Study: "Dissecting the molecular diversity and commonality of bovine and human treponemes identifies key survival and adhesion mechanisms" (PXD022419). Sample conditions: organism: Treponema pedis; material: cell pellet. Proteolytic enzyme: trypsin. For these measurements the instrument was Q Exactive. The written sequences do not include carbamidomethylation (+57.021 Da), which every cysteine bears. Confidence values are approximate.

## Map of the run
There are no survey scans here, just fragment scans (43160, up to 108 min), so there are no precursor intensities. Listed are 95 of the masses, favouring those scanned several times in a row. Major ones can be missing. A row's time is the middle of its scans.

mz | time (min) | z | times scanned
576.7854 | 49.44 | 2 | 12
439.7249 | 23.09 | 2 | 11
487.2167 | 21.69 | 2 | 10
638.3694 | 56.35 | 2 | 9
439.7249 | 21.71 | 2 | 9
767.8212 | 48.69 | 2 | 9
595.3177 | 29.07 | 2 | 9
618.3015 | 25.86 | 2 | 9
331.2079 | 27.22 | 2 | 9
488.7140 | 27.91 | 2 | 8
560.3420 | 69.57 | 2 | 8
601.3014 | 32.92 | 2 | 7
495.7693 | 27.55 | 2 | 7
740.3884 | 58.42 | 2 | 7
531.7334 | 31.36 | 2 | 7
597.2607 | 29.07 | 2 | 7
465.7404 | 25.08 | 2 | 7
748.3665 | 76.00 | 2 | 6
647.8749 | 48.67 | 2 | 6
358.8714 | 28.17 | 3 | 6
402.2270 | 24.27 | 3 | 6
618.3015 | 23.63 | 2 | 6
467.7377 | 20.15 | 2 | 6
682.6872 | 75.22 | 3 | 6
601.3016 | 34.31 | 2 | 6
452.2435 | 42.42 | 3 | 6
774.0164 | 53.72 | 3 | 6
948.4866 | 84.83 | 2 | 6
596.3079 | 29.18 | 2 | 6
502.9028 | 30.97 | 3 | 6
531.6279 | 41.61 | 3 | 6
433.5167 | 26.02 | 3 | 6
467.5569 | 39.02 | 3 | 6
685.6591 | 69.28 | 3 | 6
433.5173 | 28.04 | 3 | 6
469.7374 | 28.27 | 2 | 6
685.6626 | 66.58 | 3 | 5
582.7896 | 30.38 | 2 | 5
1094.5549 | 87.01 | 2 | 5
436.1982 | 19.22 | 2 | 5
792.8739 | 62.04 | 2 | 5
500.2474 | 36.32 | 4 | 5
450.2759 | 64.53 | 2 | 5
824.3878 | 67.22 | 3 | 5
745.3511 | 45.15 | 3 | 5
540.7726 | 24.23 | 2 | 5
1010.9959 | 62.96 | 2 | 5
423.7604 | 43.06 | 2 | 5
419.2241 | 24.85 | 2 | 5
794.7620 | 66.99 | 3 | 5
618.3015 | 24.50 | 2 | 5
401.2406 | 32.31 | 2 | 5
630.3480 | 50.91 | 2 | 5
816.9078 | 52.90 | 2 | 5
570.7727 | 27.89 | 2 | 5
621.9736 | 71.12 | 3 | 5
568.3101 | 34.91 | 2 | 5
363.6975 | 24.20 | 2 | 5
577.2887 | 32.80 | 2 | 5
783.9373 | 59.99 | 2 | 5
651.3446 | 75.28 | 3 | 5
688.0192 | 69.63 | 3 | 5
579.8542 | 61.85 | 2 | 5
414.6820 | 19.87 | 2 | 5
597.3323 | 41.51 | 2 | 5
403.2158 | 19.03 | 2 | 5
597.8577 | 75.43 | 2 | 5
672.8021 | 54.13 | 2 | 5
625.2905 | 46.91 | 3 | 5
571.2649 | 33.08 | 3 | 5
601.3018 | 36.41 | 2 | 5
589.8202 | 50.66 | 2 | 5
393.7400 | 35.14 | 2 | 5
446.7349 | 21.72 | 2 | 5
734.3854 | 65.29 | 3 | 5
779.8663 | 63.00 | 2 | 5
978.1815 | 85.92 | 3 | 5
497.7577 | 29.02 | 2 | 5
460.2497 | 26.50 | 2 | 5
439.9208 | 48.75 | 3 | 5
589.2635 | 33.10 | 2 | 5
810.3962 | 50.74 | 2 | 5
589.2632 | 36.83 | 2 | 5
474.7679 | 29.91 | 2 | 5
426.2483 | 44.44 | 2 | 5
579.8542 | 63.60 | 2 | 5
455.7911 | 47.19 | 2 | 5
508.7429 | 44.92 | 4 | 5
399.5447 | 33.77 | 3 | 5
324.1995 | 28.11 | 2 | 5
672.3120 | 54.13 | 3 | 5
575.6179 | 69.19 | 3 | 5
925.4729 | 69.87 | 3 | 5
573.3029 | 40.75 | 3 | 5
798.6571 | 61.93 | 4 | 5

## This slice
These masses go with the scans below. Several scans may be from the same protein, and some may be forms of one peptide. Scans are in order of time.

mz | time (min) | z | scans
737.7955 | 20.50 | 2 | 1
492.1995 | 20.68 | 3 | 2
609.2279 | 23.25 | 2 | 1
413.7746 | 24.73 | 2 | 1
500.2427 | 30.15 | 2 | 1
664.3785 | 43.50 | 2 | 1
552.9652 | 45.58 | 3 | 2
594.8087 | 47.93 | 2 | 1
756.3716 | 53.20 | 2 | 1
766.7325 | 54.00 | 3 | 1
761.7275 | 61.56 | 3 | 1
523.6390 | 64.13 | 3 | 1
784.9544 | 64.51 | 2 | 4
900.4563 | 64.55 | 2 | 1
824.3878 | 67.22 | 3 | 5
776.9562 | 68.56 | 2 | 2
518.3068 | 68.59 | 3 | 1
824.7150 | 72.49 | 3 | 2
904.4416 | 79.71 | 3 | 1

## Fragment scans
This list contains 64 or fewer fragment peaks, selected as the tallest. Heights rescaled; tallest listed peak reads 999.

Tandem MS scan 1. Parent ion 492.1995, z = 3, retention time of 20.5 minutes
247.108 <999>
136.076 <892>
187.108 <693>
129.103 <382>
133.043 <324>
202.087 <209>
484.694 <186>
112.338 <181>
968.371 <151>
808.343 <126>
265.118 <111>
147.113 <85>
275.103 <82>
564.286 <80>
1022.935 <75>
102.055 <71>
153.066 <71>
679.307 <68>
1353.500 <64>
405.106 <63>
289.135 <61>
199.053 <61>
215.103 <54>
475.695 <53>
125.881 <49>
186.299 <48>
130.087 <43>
Peptide: EYDVCEDCKEK
Confidence: 0.99
Protein: Uncharacterized protein (TPE_1434, S6A8J3, Treponema pedis)
Annotated peaks: {"y1": 147.113, "y4": 564.286, "y5": 679.307, "y6": 808.343, "y7": 968.371, "y7++": 484.694, "y1-H2O": 129.103, "y1-NH3": 130.087, "y7-H2O++": 475.695, "b2-H2O": 275.103, "a1": 102.055, "a2": 265.118, "int. CED": 405.106, "imm. C(cam)": 133.043, "imm. Y": 136.076}

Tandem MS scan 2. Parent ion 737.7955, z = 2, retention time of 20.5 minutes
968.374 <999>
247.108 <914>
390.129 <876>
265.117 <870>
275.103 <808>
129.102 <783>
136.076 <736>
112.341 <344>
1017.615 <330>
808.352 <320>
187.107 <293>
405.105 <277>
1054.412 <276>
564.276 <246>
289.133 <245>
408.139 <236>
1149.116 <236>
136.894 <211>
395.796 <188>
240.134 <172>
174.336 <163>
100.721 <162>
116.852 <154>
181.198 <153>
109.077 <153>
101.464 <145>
Same neutral mass as scan 1, in a different charge state and at about the same time. The peaks in common include scan 1's y4, y6 and y7.
Peptide: EYDVCEDCKEK
Confidence: 0.90
Protein: Uncharacterized protein (TPE_1434, S6A8J3, Treponema pedis)
Annotated peaks: {"y4": 564.276, "y6": 808.352, "y7": 968.374, "b3": 408.139, "y1-H2O": 129.102, "b2-H2O": 275.103, "b3-H2O": 390.129, "a2": 265.117, "int. CK": 289.133, "int. CED": 405.105, "imm. Y": 136.076}

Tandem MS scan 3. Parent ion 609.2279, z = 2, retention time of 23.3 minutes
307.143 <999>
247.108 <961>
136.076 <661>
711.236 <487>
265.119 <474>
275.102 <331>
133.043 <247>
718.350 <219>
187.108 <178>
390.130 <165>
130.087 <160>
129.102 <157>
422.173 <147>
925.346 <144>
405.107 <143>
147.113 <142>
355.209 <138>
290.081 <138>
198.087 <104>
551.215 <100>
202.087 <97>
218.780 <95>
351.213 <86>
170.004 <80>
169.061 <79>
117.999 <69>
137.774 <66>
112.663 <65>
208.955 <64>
Relative to scan 2, this peptide measures about 257.14 Da lighter. Shifted by that mass: that scan's y4 to 307.143 (y2 here), y6 to 551.215 (y4 here), y7 to 711.236 (y5 here).
Peptide: EYDVCEDCK
Confidence: 0.99
Protein: Uncharacterized protein (TPE_1434, S6A8J3, Treponema pedis)
Annotated peaks: {"y1": 147.113, "y2": 307.143, "y3": 422.173, "y4": 551.215, "y5": 711.236, "y7": 925.346, "y1-H2O": 129.102, "y1-NH3": 130.087, "b2-H2O": 275.102, "b3-H2O": 390.130, "a2": 265.119, "int. CE": 290.081, "int. CED": 405.107, "imm. C(cam)": 133.043, "imm. Y": 136.076}

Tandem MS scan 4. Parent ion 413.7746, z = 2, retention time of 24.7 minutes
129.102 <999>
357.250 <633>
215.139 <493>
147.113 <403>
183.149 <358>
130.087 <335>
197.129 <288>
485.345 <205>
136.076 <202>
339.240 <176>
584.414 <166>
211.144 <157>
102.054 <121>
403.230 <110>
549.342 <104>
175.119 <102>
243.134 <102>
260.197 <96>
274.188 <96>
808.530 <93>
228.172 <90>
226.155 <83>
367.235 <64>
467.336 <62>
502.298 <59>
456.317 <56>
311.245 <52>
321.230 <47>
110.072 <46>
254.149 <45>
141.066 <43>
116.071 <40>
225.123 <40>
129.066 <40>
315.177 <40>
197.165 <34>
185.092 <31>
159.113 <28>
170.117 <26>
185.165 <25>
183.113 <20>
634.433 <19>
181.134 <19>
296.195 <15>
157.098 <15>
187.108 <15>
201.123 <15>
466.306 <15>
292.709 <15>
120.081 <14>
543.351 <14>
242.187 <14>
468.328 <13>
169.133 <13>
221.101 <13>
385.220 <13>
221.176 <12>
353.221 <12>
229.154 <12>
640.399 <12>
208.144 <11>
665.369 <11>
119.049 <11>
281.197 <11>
Peptide: ELVKPIK
Confidence: 0.95
Protein: Uncharacterized protein (TPE_1434, S6A8J3, Treponema pedis)
Annotated peaks: {"y1": 147.113, "y2": 260.197, "y3": 357.250, "y4": 485.345, "y5": 584.414, "y5++": 292.709, "b2": 243.134, "y1-H2O": 129.102, "y1-NH3": 130.087, "y2-H2O": 242.187, "y3-H2O": 339.240, "y4-H2O": 467.336, "b2-H2O": 225.123, "b5-H2O": 549.342, "a1": 102.054, "a2": 215.139, "int. PI-CO": 183.149, "int. PI": 211.144, "int. KP": 226.155, "int. VK": 228.172}

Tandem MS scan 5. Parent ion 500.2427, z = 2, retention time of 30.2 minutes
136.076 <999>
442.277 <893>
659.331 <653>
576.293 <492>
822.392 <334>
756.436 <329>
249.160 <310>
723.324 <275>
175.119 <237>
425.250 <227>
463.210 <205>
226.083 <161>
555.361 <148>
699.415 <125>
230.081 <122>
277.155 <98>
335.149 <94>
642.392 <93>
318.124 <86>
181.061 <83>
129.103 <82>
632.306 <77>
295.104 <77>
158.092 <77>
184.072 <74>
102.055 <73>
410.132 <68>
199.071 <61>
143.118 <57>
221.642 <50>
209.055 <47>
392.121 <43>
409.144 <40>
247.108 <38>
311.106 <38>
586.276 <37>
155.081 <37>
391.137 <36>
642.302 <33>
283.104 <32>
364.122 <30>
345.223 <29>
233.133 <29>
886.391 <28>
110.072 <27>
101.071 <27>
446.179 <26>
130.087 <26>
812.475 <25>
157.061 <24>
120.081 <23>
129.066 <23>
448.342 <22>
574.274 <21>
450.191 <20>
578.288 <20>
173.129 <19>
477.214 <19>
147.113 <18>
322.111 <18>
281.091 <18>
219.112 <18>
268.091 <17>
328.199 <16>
Peptide: LYM[Oxidation]LQCR
Confidence: 0.99
Protein: Pyruvate, phosphate dikinase (ppdK, A0A0B7GVS2, Treponema phagedenis)
Annotated peaks: {"y1": 175.119, "y2": 335.149, "y3": 463.210, "y4": 576.293, "y5": 723.324, "y6": 886.391, "b2": 277.155, "y1-NH3": 158.092, "y2-NH3": 318.124, "y3-NH3": 446.179, "y5-CH4SO": 659.331, "y6-CH4SO": 822.392, "a2": 249.160, "imm. Q": 101.071, "imm. Y": 136.076}
Probably co-isolated: ENGGSIPGIR, charge 2, m/z 500.27; its peaks: y3 345.223, y4 442.277, y5 555.361, y6 642.392, y7 699.415, y8 756.436

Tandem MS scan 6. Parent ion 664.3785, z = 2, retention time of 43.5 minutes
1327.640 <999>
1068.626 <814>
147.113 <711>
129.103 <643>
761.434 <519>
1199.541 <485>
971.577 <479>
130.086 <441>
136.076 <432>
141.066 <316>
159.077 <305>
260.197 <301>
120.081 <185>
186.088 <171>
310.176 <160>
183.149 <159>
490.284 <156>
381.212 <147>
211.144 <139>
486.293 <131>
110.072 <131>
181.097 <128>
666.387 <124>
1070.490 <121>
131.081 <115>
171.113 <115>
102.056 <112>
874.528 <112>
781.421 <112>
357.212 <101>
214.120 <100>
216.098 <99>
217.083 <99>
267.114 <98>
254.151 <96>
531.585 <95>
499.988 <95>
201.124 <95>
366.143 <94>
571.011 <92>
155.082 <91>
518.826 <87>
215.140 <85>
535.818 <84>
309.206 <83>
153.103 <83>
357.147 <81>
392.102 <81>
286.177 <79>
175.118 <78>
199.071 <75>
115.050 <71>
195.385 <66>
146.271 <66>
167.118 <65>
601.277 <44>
Peptide: TGTPPITGITEIK
Confidence: 0.99
Protein: Heat shock protein 34 (TPE_0785, S6A362, Treponema pedis)
Annotated peaks: {"y1": 147.113, "y2": 260.197, "y4": 490.284, "y7": 761.434, "y8": 874.528, "y9": 971.577, "y9++": 486.293, "y10": 1068.626, "b2": 159.077, "y1-H2O": 129.103, "y1-NH3": 130.086, "b2-H2O": 141.066, "a2": 131.081, "imm. E": 102.056}

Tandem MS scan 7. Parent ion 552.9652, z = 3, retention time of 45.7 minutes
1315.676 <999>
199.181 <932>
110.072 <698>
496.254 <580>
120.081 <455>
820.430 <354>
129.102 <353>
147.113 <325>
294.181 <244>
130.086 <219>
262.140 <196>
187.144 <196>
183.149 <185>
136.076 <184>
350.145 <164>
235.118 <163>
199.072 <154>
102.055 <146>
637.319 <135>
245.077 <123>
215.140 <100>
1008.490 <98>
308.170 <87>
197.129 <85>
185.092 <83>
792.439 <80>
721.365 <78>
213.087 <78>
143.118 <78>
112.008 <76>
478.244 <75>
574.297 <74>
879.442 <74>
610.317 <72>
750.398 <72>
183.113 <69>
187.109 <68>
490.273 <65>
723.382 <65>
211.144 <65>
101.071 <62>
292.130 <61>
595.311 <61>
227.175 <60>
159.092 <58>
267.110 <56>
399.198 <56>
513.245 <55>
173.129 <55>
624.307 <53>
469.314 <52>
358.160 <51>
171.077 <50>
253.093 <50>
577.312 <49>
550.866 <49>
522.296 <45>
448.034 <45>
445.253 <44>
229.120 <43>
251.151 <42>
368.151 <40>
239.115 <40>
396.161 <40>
Peptide: LIDPPLHEFVPHDK
Confidence: 0.98
Protein: Pyruvate, phosphate dikinase (ppdK, A0A0B7GVS2, Treponema phagedenis)
Annotated peaks: {"y1": 147.113, "y2": 262.140, "y3": 399.198, "y4": 496.254, "y5": 595.311, "y8": 1008.490, "y11": 1315.676, "b2": 227.175, "y1-H2O": 129.102, "y1-NH3": 130.086, "y4-H2O": 478.244, "y5-H2O": 577.312, "a2": 199.181, "int. PL-CO": 183.149, "int. DP-CO": 185.092, "int. VP": 197.129, "int. PL": 211.144, "int. DP": 213.087, "int. ID": 229.120, "int. PH": 235.118, "int. HE-CO": 239.115, "int. LH": 251.151, "int. HD": 253.093, "int. HE": 267.110, "int. PHD": 350.145, "int. PPLH": 445.253, "int. HEFV": 513.245, "int. PPLHE": 574.297, "int. PPLHEF": 721.365, "int. PLHEFV": 723.382, "imm. E": 102.055, "imm. H": 110.072, "imm. F": 120.081}
Probably co-isolated: GLHTVNSAELDEVFK, charge 3, m/z 553.62; its peaks: y2 294.181, b3 308.170, y4 522.296, y5 637.319, y6 750.398, y7 879.442

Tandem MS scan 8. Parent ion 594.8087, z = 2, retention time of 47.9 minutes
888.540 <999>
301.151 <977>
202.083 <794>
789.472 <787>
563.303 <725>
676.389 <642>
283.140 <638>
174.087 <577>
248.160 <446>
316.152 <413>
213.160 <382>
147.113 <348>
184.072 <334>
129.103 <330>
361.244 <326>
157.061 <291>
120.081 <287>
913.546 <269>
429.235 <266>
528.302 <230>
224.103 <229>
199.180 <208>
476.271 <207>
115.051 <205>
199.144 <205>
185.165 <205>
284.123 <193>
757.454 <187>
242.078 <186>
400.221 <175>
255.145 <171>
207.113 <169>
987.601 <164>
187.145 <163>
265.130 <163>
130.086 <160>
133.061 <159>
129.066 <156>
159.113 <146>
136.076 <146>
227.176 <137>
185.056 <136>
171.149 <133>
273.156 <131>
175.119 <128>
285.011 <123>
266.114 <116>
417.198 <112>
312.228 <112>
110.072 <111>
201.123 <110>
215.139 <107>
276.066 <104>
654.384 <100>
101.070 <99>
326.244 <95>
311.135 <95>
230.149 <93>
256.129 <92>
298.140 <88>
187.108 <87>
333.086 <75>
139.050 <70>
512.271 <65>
Peptide: DCGVQVLLER
Confidence: 0.90
Protein: Heat shock protein 34 (TPE_0785, S6A362, Treponema pedis)
Annotated peaks: {"y1": 175.119, "y6": 757.454, "y8": 913.546, "b2": 276.066, "b3": 333.086, "y3-NH3": 400.221, "imm. Q": 101.070}
Probably co-isolated: NSVVLISDLTK, charge 2, m/z 594.85; its peaks: y1 147.113, b2 202.083, y2 248.160, b3 301.151, y3 361.244, y4 476.271, y5 563.303, y6 676.389, y7 789.472, y8 888.540, y9 987.601

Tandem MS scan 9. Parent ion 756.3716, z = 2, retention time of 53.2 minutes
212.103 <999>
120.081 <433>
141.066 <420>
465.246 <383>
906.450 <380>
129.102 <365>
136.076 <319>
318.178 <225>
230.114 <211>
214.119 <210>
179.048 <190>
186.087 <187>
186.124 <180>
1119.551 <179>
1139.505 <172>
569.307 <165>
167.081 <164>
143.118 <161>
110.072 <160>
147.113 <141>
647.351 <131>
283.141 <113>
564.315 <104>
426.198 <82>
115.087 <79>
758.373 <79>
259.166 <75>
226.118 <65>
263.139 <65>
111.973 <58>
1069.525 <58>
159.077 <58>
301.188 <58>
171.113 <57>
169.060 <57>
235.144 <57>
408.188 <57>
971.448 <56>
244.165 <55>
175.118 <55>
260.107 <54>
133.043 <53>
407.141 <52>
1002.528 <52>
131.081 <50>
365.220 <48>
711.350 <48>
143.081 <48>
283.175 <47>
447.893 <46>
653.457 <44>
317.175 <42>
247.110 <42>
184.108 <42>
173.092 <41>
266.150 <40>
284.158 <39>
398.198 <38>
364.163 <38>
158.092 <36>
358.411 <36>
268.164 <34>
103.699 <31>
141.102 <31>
Peptide: GTAVNVMQM[Oxidation]VFGNK
Confidence: 0.90
Other candidates: GTAVNVM[Oxidation]QMVFGNK 0.05
Same sequence; the site is what is uncertain.
Protein: Pyruvate, phosphate dikinase (ppdK, A0A0B7GVS2, Treponema phagedenis)
Annotated peaks for the leading candidate: {"y1": 147.113, "y3": 318.178, "y4": 465.246, "y5": 564.315, "y6": 711.350, "y9": 1069.525, "b2": 159.077, "b3": 230.114, "y1-H2O": 129.102, "y6-CH4SO": 647.351, "y8-CH4SO": 906.450, "b2-H2O": 141.066, "b3-H2O": 212.103, "b5-NH3": 426.198, "a2": 131.081, "int. MQM[Oxidation]": 407.141, "imm. F": 120.081}

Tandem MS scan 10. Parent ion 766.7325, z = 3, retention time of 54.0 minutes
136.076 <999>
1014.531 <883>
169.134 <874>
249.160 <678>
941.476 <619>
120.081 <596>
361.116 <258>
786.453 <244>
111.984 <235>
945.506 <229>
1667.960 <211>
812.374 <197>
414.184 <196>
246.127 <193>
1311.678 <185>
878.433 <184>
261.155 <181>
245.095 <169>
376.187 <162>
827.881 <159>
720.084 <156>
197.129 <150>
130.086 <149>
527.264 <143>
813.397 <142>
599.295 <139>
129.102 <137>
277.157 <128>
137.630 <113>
Peptide: YLGGAHTLQM[Oxidation]PVPMANIINGGK
Confidence: 0.90
Protein: Enolase (eno, A0AA87NK67, Treponema medium)
Annotated peaks: {"y3": 261.155, "y8": 786.453, "y10": 1014.531, "b2": 277.157, "b6": 599.295, "b9": 941.476, "y1-H2O": 129.102, "y1-NH3": 130.086, "y18-H2O++": 945.506, "a2": 249.160, "int. PV-CO": 169.134, "int. PV": 197.129, "int. M[Oxidation]P": 245.095, "int. PMAN": 414.184, "int. PMANI": 527.264, "imm. Y": 136.076}

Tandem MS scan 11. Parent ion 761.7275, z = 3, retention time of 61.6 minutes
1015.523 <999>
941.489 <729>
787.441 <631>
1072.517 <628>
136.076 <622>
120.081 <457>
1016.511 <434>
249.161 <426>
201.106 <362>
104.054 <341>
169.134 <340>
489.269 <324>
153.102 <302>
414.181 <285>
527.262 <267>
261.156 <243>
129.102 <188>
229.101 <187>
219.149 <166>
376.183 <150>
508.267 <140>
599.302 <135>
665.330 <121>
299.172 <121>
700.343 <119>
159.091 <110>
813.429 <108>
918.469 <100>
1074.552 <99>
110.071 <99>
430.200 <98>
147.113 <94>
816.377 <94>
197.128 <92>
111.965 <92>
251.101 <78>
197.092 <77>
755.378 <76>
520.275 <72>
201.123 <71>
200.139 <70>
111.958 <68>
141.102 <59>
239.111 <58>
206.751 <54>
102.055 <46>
Against scan 10, the neutral mass is about 15.02 Da lighter. Recurring here: scan 10's b6, b9 and y3.
Peptide: YLGGAHTLQMPVPMANIIN[Deamidated]GGK
Confidence: 0.99
Protein: Enolase (eno, A0AA87NK67, Treponema medium)
Annotated peaks: {"y1": 147.113, "y3": 261.156, "y4": 376.183, "y5": 489.269, "y8": 787.441, "y9": 918.469, "y10": 1015.523, "y10++": 508.267, "b6": 599.302, "b7": 700.343, "b8": 813.429, "b9": 941.489, "b10": 1072.517, "y1-H2O": 129.102, "a2": 249.161, "int. PV-CO": 169.134, "int. PV": 197.128, "int. MP-CO": 201.106, "int. MP": 229.101, "int. ANI": 299.172, "int. PMAN": 414.181, "int. PMANI": 527.262, "imm. M": 104.054, "imm. H": 110.071, "imm. Y": 136.076}

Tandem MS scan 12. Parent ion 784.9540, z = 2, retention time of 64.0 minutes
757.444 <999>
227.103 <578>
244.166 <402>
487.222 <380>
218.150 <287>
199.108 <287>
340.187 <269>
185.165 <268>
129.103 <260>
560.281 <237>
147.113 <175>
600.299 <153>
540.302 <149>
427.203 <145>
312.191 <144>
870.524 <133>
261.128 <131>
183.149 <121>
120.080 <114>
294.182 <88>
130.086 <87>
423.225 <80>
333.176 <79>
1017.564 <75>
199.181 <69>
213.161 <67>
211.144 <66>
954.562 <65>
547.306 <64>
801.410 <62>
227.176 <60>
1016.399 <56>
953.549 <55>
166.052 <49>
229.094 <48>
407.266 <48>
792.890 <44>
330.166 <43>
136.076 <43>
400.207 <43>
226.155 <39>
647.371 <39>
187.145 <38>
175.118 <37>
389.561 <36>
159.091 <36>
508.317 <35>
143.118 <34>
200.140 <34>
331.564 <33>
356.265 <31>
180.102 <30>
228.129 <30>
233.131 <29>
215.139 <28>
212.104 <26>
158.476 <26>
Peptide: VLPEIM[Oxidation]IPLTIDAK
Confidence: 0.99
Protein: Pyruvate, phosphate dikinase (ppdK, A0A0B7GVS2, Treponema phagedenis)
Annotated peaks: {"y1": 147.113, "y2": 218.150, "y3": 333.176, "y5": 547.306, "y7": 757.444, "y8": 870.524, "y9": 1017.564, "b2": 213.161, "y1-H2O": 129.103, "y1-NH3": 130.086, "y2-H2O": 200.140, "a2": 185.165, "int. PLT-H2O": 294.182, "int. PLT": 312.191, "int. TID": 330.166, "int. LPE": 340.187, "int. PEIM[Oxidation]": 487.222, "int. PLTID": 540.302}

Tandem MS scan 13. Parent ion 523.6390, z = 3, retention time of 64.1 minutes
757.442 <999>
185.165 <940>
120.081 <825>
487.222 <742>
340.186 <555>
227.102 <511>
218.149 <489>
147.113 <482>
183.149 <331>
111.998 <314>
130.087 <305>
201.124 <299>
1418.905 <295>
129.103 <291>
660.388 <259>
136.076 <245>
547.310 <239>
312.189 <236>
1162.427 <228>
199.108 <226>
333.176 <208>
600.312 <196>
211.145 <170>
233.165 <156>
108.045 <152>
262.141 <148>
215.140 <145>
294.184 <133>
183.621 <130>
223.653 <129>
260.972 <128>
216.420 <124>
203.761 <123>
Same neutral mass as scan 12, in a different charge state and at about the same time. Shared peaks include scan 12's y1, y2, y3, y5 and y7.
Peptide: VLPEIM[Oxidation]IPLTIDAK
Confidence: 0.90
Protein: Pyruvate, phosphate dikinase (ppdK, A0A0B7GVS2, Treponema phagedenis)
Annotated peaks: {"y1": 147.113, "y2": 218.149, "y3": 333.176, "y5": 547.310, "y6": 660.388, "y7": 757.442, "y1-H2O": 129.103, "y1-NH3": 130.087, "y2-NH3": 201.124, "a2": 185.165, "int. PLT": 312.189, "int. LPE": 340.186, "int. PEIM[Oxidation]": 487.222}

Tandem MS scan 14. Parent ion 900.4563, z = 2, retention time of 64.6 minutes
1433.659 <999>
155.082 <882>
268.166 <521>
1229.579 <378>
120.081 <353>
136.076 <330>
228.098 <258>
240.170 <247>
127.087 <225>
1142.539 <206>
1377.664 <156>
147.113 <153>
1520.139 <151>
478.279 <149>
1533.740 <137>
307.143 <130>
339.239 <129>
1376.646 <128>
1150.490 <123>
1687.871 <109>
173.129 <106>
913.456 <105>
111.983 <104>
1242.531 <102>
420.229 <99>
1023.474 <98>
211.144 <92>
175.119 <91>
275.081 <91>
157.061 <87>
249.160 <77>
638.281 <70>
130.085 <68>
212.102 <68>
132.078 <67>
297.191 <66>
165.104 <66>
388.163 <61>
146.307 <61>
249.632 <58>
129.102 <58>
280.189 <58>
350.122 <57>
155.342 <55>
Peptide: GPLVGFSTEAFSEGFVR
Confidence: 0.99
Protein: Heat shock protein 34 (TPE_0785, S6A362, Treponema pedis)
Annotated peaks: {"y1": 175.119, "y4": 478.279, "y10": 1142.539, "y11": 1229.579, "y12": 1376.646, "y13": 1433.659, "b2": 155.082, "b3": 268.166, "a2": 127.087, "a3": 240.170, "int. PL": 211.144, "imm. F": 120.081}

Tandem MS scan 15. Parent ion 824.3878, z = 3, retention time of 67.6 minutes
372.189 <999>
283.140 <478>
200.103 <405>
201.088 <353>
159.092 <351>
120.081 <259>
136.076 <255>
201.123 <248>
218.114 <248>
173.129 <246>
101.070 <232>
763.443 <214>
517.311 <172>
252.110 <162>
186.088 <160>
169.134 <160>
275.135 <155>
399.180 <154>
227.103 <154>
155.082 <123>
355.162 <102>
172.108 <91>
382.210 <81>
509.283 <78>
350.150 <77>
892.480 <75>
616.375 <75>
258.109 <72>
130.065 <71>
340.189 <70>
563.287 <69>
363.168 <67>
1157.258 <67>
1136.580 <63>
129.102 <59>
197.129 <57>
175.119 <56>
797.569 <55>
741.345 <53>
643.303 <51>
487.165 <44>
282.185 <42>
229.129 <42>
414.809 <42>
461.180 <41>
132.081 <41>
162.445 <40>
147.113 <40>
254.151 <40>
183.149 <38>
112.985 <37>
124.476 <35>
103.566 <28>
Peptide: NHFPFSQEWYENEFVSAIAR
Confidence: 0.90
Protein: Uncharacterized protein (TPE_1434, S6A8J3, Treponema pedis)
Annotated peaks: {"y1": 175.119, "y5": 517.311, "y6": 616.375, "y7": 763.443, "y8": 892.480, "b2": 252.110, "b3": 399.180, "b5": 643.303, "y2-NH3": 229.129, "int. FSQ": 363.168, "imm. Q": 101.070, "imm. F": 120.081, "imm. Y": 136.076, "imm. W": 159.092}

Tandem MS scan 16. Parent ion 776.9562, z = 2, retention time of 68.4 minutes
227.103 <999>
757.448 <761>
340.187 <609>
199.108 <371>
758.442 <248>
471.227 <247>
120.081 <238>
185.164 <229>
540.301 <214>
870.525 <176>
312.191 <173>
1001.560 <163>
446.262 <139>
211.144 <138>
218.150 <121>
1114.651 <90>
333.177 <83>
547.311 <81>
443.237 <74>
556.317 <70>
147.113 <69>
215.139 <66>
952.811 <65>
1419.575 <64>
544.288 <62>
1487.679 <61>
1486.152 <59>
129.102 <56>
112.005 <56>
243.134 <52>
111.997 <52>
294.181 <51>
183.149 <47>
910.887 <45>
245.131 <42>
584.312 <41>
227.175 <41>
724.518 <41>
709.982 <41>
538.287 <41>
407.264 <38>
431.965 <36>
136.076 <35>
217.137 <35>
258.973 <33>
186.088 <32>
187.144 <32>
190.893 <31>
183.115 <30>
Against scan 12, the neutral mass is about 16.00 Da lighter. Shared peaks include that scan's y1, y2, y3, y5, y7 and y8.
Peptide: VLPEIMIPLTIDAK
Confidence: 0.99
Protein: Pyruvate, phosphate dikinase (ppdK, A0A0B7GVS2, Treponema phagedenis)
Annotated peaks: {"y1": 147.113, "y2": 218.150, "y3": 333.177, "y4": 446.262, "y5": 547.311, "y7": 757.448, "y8": 870.525, "y10": 1114.651, "y1-H2O": 129.102, "a2": 185.164, "int. PLT-H2O": 294.181, "int. PLT": 312.191, "int. LPE": 340.187, "int. PEIM": 471.227, "int. PLTID": 540.301, "int. PEIMI": 584.312}

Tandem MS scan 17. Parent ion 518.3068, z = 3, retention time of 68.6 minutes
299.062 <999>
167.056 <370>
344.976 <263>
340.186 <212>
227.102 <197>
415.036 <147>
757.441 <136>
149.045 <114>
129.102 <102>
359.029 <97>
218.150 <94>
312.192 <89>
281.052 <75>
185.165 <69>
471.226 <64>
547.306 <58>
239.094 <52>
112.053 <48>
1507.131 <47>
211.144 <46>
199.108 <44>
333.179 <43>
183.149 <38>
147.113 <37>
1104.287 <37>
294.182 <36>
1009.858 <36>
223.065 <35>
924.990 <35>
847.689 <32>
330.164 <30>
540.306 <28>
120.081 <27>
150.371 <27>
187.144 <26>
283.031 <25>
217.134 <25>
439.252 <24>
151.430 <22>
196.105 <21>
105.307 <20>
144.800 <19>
The same neutral mass as scan 16, in a different charge state and at about the same time. The peaks in common include that scan's y1, y2, y3, y5 and y7.
Peptide: VLPEIMIPLTIDAK
Confidence: 0.90
Protein: Pyruvate, phosphate dikinase (ppdK, A0A0B7GVS2, Treponema phagedenis)
Annotated peaks: {"y1": 147.113, "y2": 218.150, "y3": 333.179, "y5": 547.306, "y7": 757.441, "b4": 439.252, "y1-H2O": 129.102, "a2": 185.165}

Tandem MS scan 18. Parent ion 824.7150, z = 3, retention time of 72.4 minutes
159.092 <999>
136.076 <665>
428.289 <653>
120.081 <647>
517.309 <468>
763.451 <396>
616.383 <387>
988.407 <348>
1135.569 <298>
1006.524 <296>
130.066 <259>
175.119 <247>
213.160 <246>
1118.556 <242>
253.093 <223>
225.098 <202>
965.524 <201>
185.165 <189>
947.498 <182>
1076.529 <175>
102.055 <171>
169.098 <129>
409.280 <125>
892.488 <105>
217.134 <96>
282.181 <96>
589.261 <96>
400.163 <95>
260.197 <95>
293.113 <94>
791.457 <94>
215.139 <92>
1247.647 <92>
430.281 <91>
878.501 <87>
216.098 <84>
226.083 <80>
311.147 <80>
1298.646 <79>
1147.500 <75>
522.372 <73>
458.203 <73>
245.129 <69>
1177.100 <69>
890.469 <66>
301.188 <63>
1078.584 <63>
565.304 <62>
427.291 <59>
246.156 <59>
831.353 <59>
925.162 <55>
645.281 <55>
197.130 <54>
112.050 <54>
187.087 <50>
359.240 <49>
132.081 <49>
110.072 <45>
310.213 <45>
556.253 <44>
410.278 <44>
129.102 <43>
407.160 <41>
Against scan 15, this peptide measures about 0.98 Da heavier. The peaks in common include scan 15's y1, y5, y6, y7 and y8. Moved by the same mass: scan 15's b2 to 253.093, b3 to 400.163.
Peptide: N[Deamidated]HFPFSQEWYENEFVSAIAR
Confidence: 0.98
Protein: Uncharacterized protein (TPE_1434, S6A8J3, Treponema pedis)
Annotated peaks: {"y1": 175.119, "y2": 246.156, "y3": 359.240, "y4": 430.281, "y5": 517.309, "y6": 616.383, "y7": 763.451, "y8": 892.488, "y9": 1006.524, "y10": 1135.569, "y11": 1298.646, "b2": 253.093, "b3": 400.163, "b8": 988.407, "y10-NH3": 1118.556, "a2": 225.098, "int. SQ": 216.098, "int. FP-CO": 217.134, "int. FP": 245.129, "int. YE": 293.113, "int. YEN": 407.160, "int. PFSQE": 589.261, "imm. E": 102.055, "imm. H": 110.072, "imm. F": 120.081, "imm. Y": 136.076, "imm. W": 159.092}

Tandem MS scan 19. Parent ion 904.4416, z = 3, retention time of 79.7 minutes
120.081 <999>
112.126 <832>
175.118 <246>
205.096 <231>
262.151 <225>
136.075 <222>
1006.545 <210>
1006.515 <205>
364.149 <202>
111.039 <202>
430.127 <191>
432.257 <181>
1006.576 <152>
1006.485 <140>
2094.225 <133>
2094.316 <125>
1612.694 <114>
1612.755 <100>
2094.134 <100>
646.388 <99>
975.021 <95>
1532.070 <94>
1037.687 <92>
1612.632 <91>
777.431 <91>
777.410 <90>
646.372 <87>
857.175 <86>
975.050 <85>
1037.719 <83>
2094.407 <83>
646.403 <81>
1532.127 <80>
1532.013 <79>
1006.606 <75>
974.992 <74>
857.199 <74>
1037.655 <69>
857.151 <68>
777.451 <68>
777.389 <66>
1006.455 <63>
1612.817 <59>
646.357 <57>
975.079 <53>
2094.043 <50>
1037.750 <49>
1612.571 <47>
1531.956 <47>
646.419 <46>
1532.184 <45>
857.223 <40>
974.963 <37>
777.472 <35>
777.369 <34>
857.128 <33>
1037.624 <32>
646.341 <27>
Peptide: IAEYAEFFSFGTNDLTQMTIGISR
Confidence: 0.45
Other candidates: IAEYAEFFSFGTNDLTQMTLGISR 0.45
The sequence fits with Ile and with Leu.
Protein: Pyruvate, phosphate dikinase (ppdK, A0A0B7GVS2, Treponema phagedenis)
Annotated peaks for the leading candidate: {"y1": 175.118, "y2": 262.151, "y4": 432.257, "y6": 646.388, "y7": 777.431, "y9": 1006.545, "int. AEY": 364.149, "imm. F": 120.081, "imm. Y": 136.075}

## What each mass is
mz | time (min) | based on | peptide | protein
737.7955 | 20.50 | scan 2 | EYDVCEDCKEK | Uncharacterized protein (S6A8J3)
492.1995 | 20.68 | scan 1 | EYDVCEDCKEK | Uncharacterized protein (S6A8J3)
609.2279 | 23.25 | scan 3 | EYDVCEDCK | Uncharacterized protein (S6A8J3)
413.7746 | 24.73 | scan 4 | ELVKPIK | Uncharacterized protein (S6A8J3)
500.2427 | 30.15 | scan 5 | LYM[Oxidation]LQCR | ppdK
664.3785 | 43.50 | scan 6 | TGTPPITGITEIK | Heat shock protein 34 (S6A362)
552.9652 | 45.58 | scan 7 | LIDPPLHEFVPHDK | ppdK
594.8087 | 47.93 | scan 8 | DCGVQVLLER | Heat shock protein 34 (S6A362)
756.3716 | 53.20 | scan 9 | GTAVNVMQM[Oxidation]VFGNK (site uncertain) | ppdK
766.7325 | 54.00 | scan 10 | YLGGAHTLQM[Oxidation]PVPMANIINGGK | eno
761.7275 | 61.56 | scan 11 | YLGGAHTLQMPVPMANIIN[Deamidated]GGK | eno
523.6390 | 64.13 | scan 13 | VLPEIM[Oxidation]IPLTIDAK | ppdK
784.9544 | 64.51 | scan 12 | VLPEIM[Oxidation]IPLTIDAK | ppdK
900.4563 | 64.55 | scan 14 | GPLVGFSTEAFSEGFVR | Heat shock protein 34 (S6A362)
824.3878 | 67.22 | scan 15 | NHFPFSQEWYENEFVSAIAR | Uncharacterized protein (S6A8J3)
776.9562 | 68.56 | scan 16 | VLPEIMIPLTIDAK | ppdK
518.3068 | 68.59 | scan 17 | VLPEIMIPLTIDAK | ppdK
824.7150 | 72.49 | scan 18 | N[Deamidated]HFPFSQEWYENEFVSAIAR | Uncharacterized protein (S6A8J3)
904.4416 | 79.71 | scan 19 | IAEYAEFFSFGTNDLTQMTIGISR (I or L uncertain) | ppdK

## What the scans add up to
- Scans 1, 2, 3, 4, 15 and 18: 4 peptides of Uncharacterized protein (TPE_1434, S6A8J3, Treponema pedis). These scans cover residues 12-18, 27-37 and 48-67 of its 74 residues.
- Scans 5, 7, 9, 12, 13, 16, 17 and 19: 5 peptides of Pyruvate, phosphate dikinase (ppdK, A0A0B7GVS2, Treponema phagedenis). These scans cover residues 249-262, 346-352, 636-649, 716-729 and 773-796 of its 896 residues.
- Scans 6, 8 and 14: 3 peptides of Heat shock protein 34 (TPE_0785, S6A362, Treponema pedis). These scans cover residues 89-105, 145-157 and 247-256 of its 315 residues.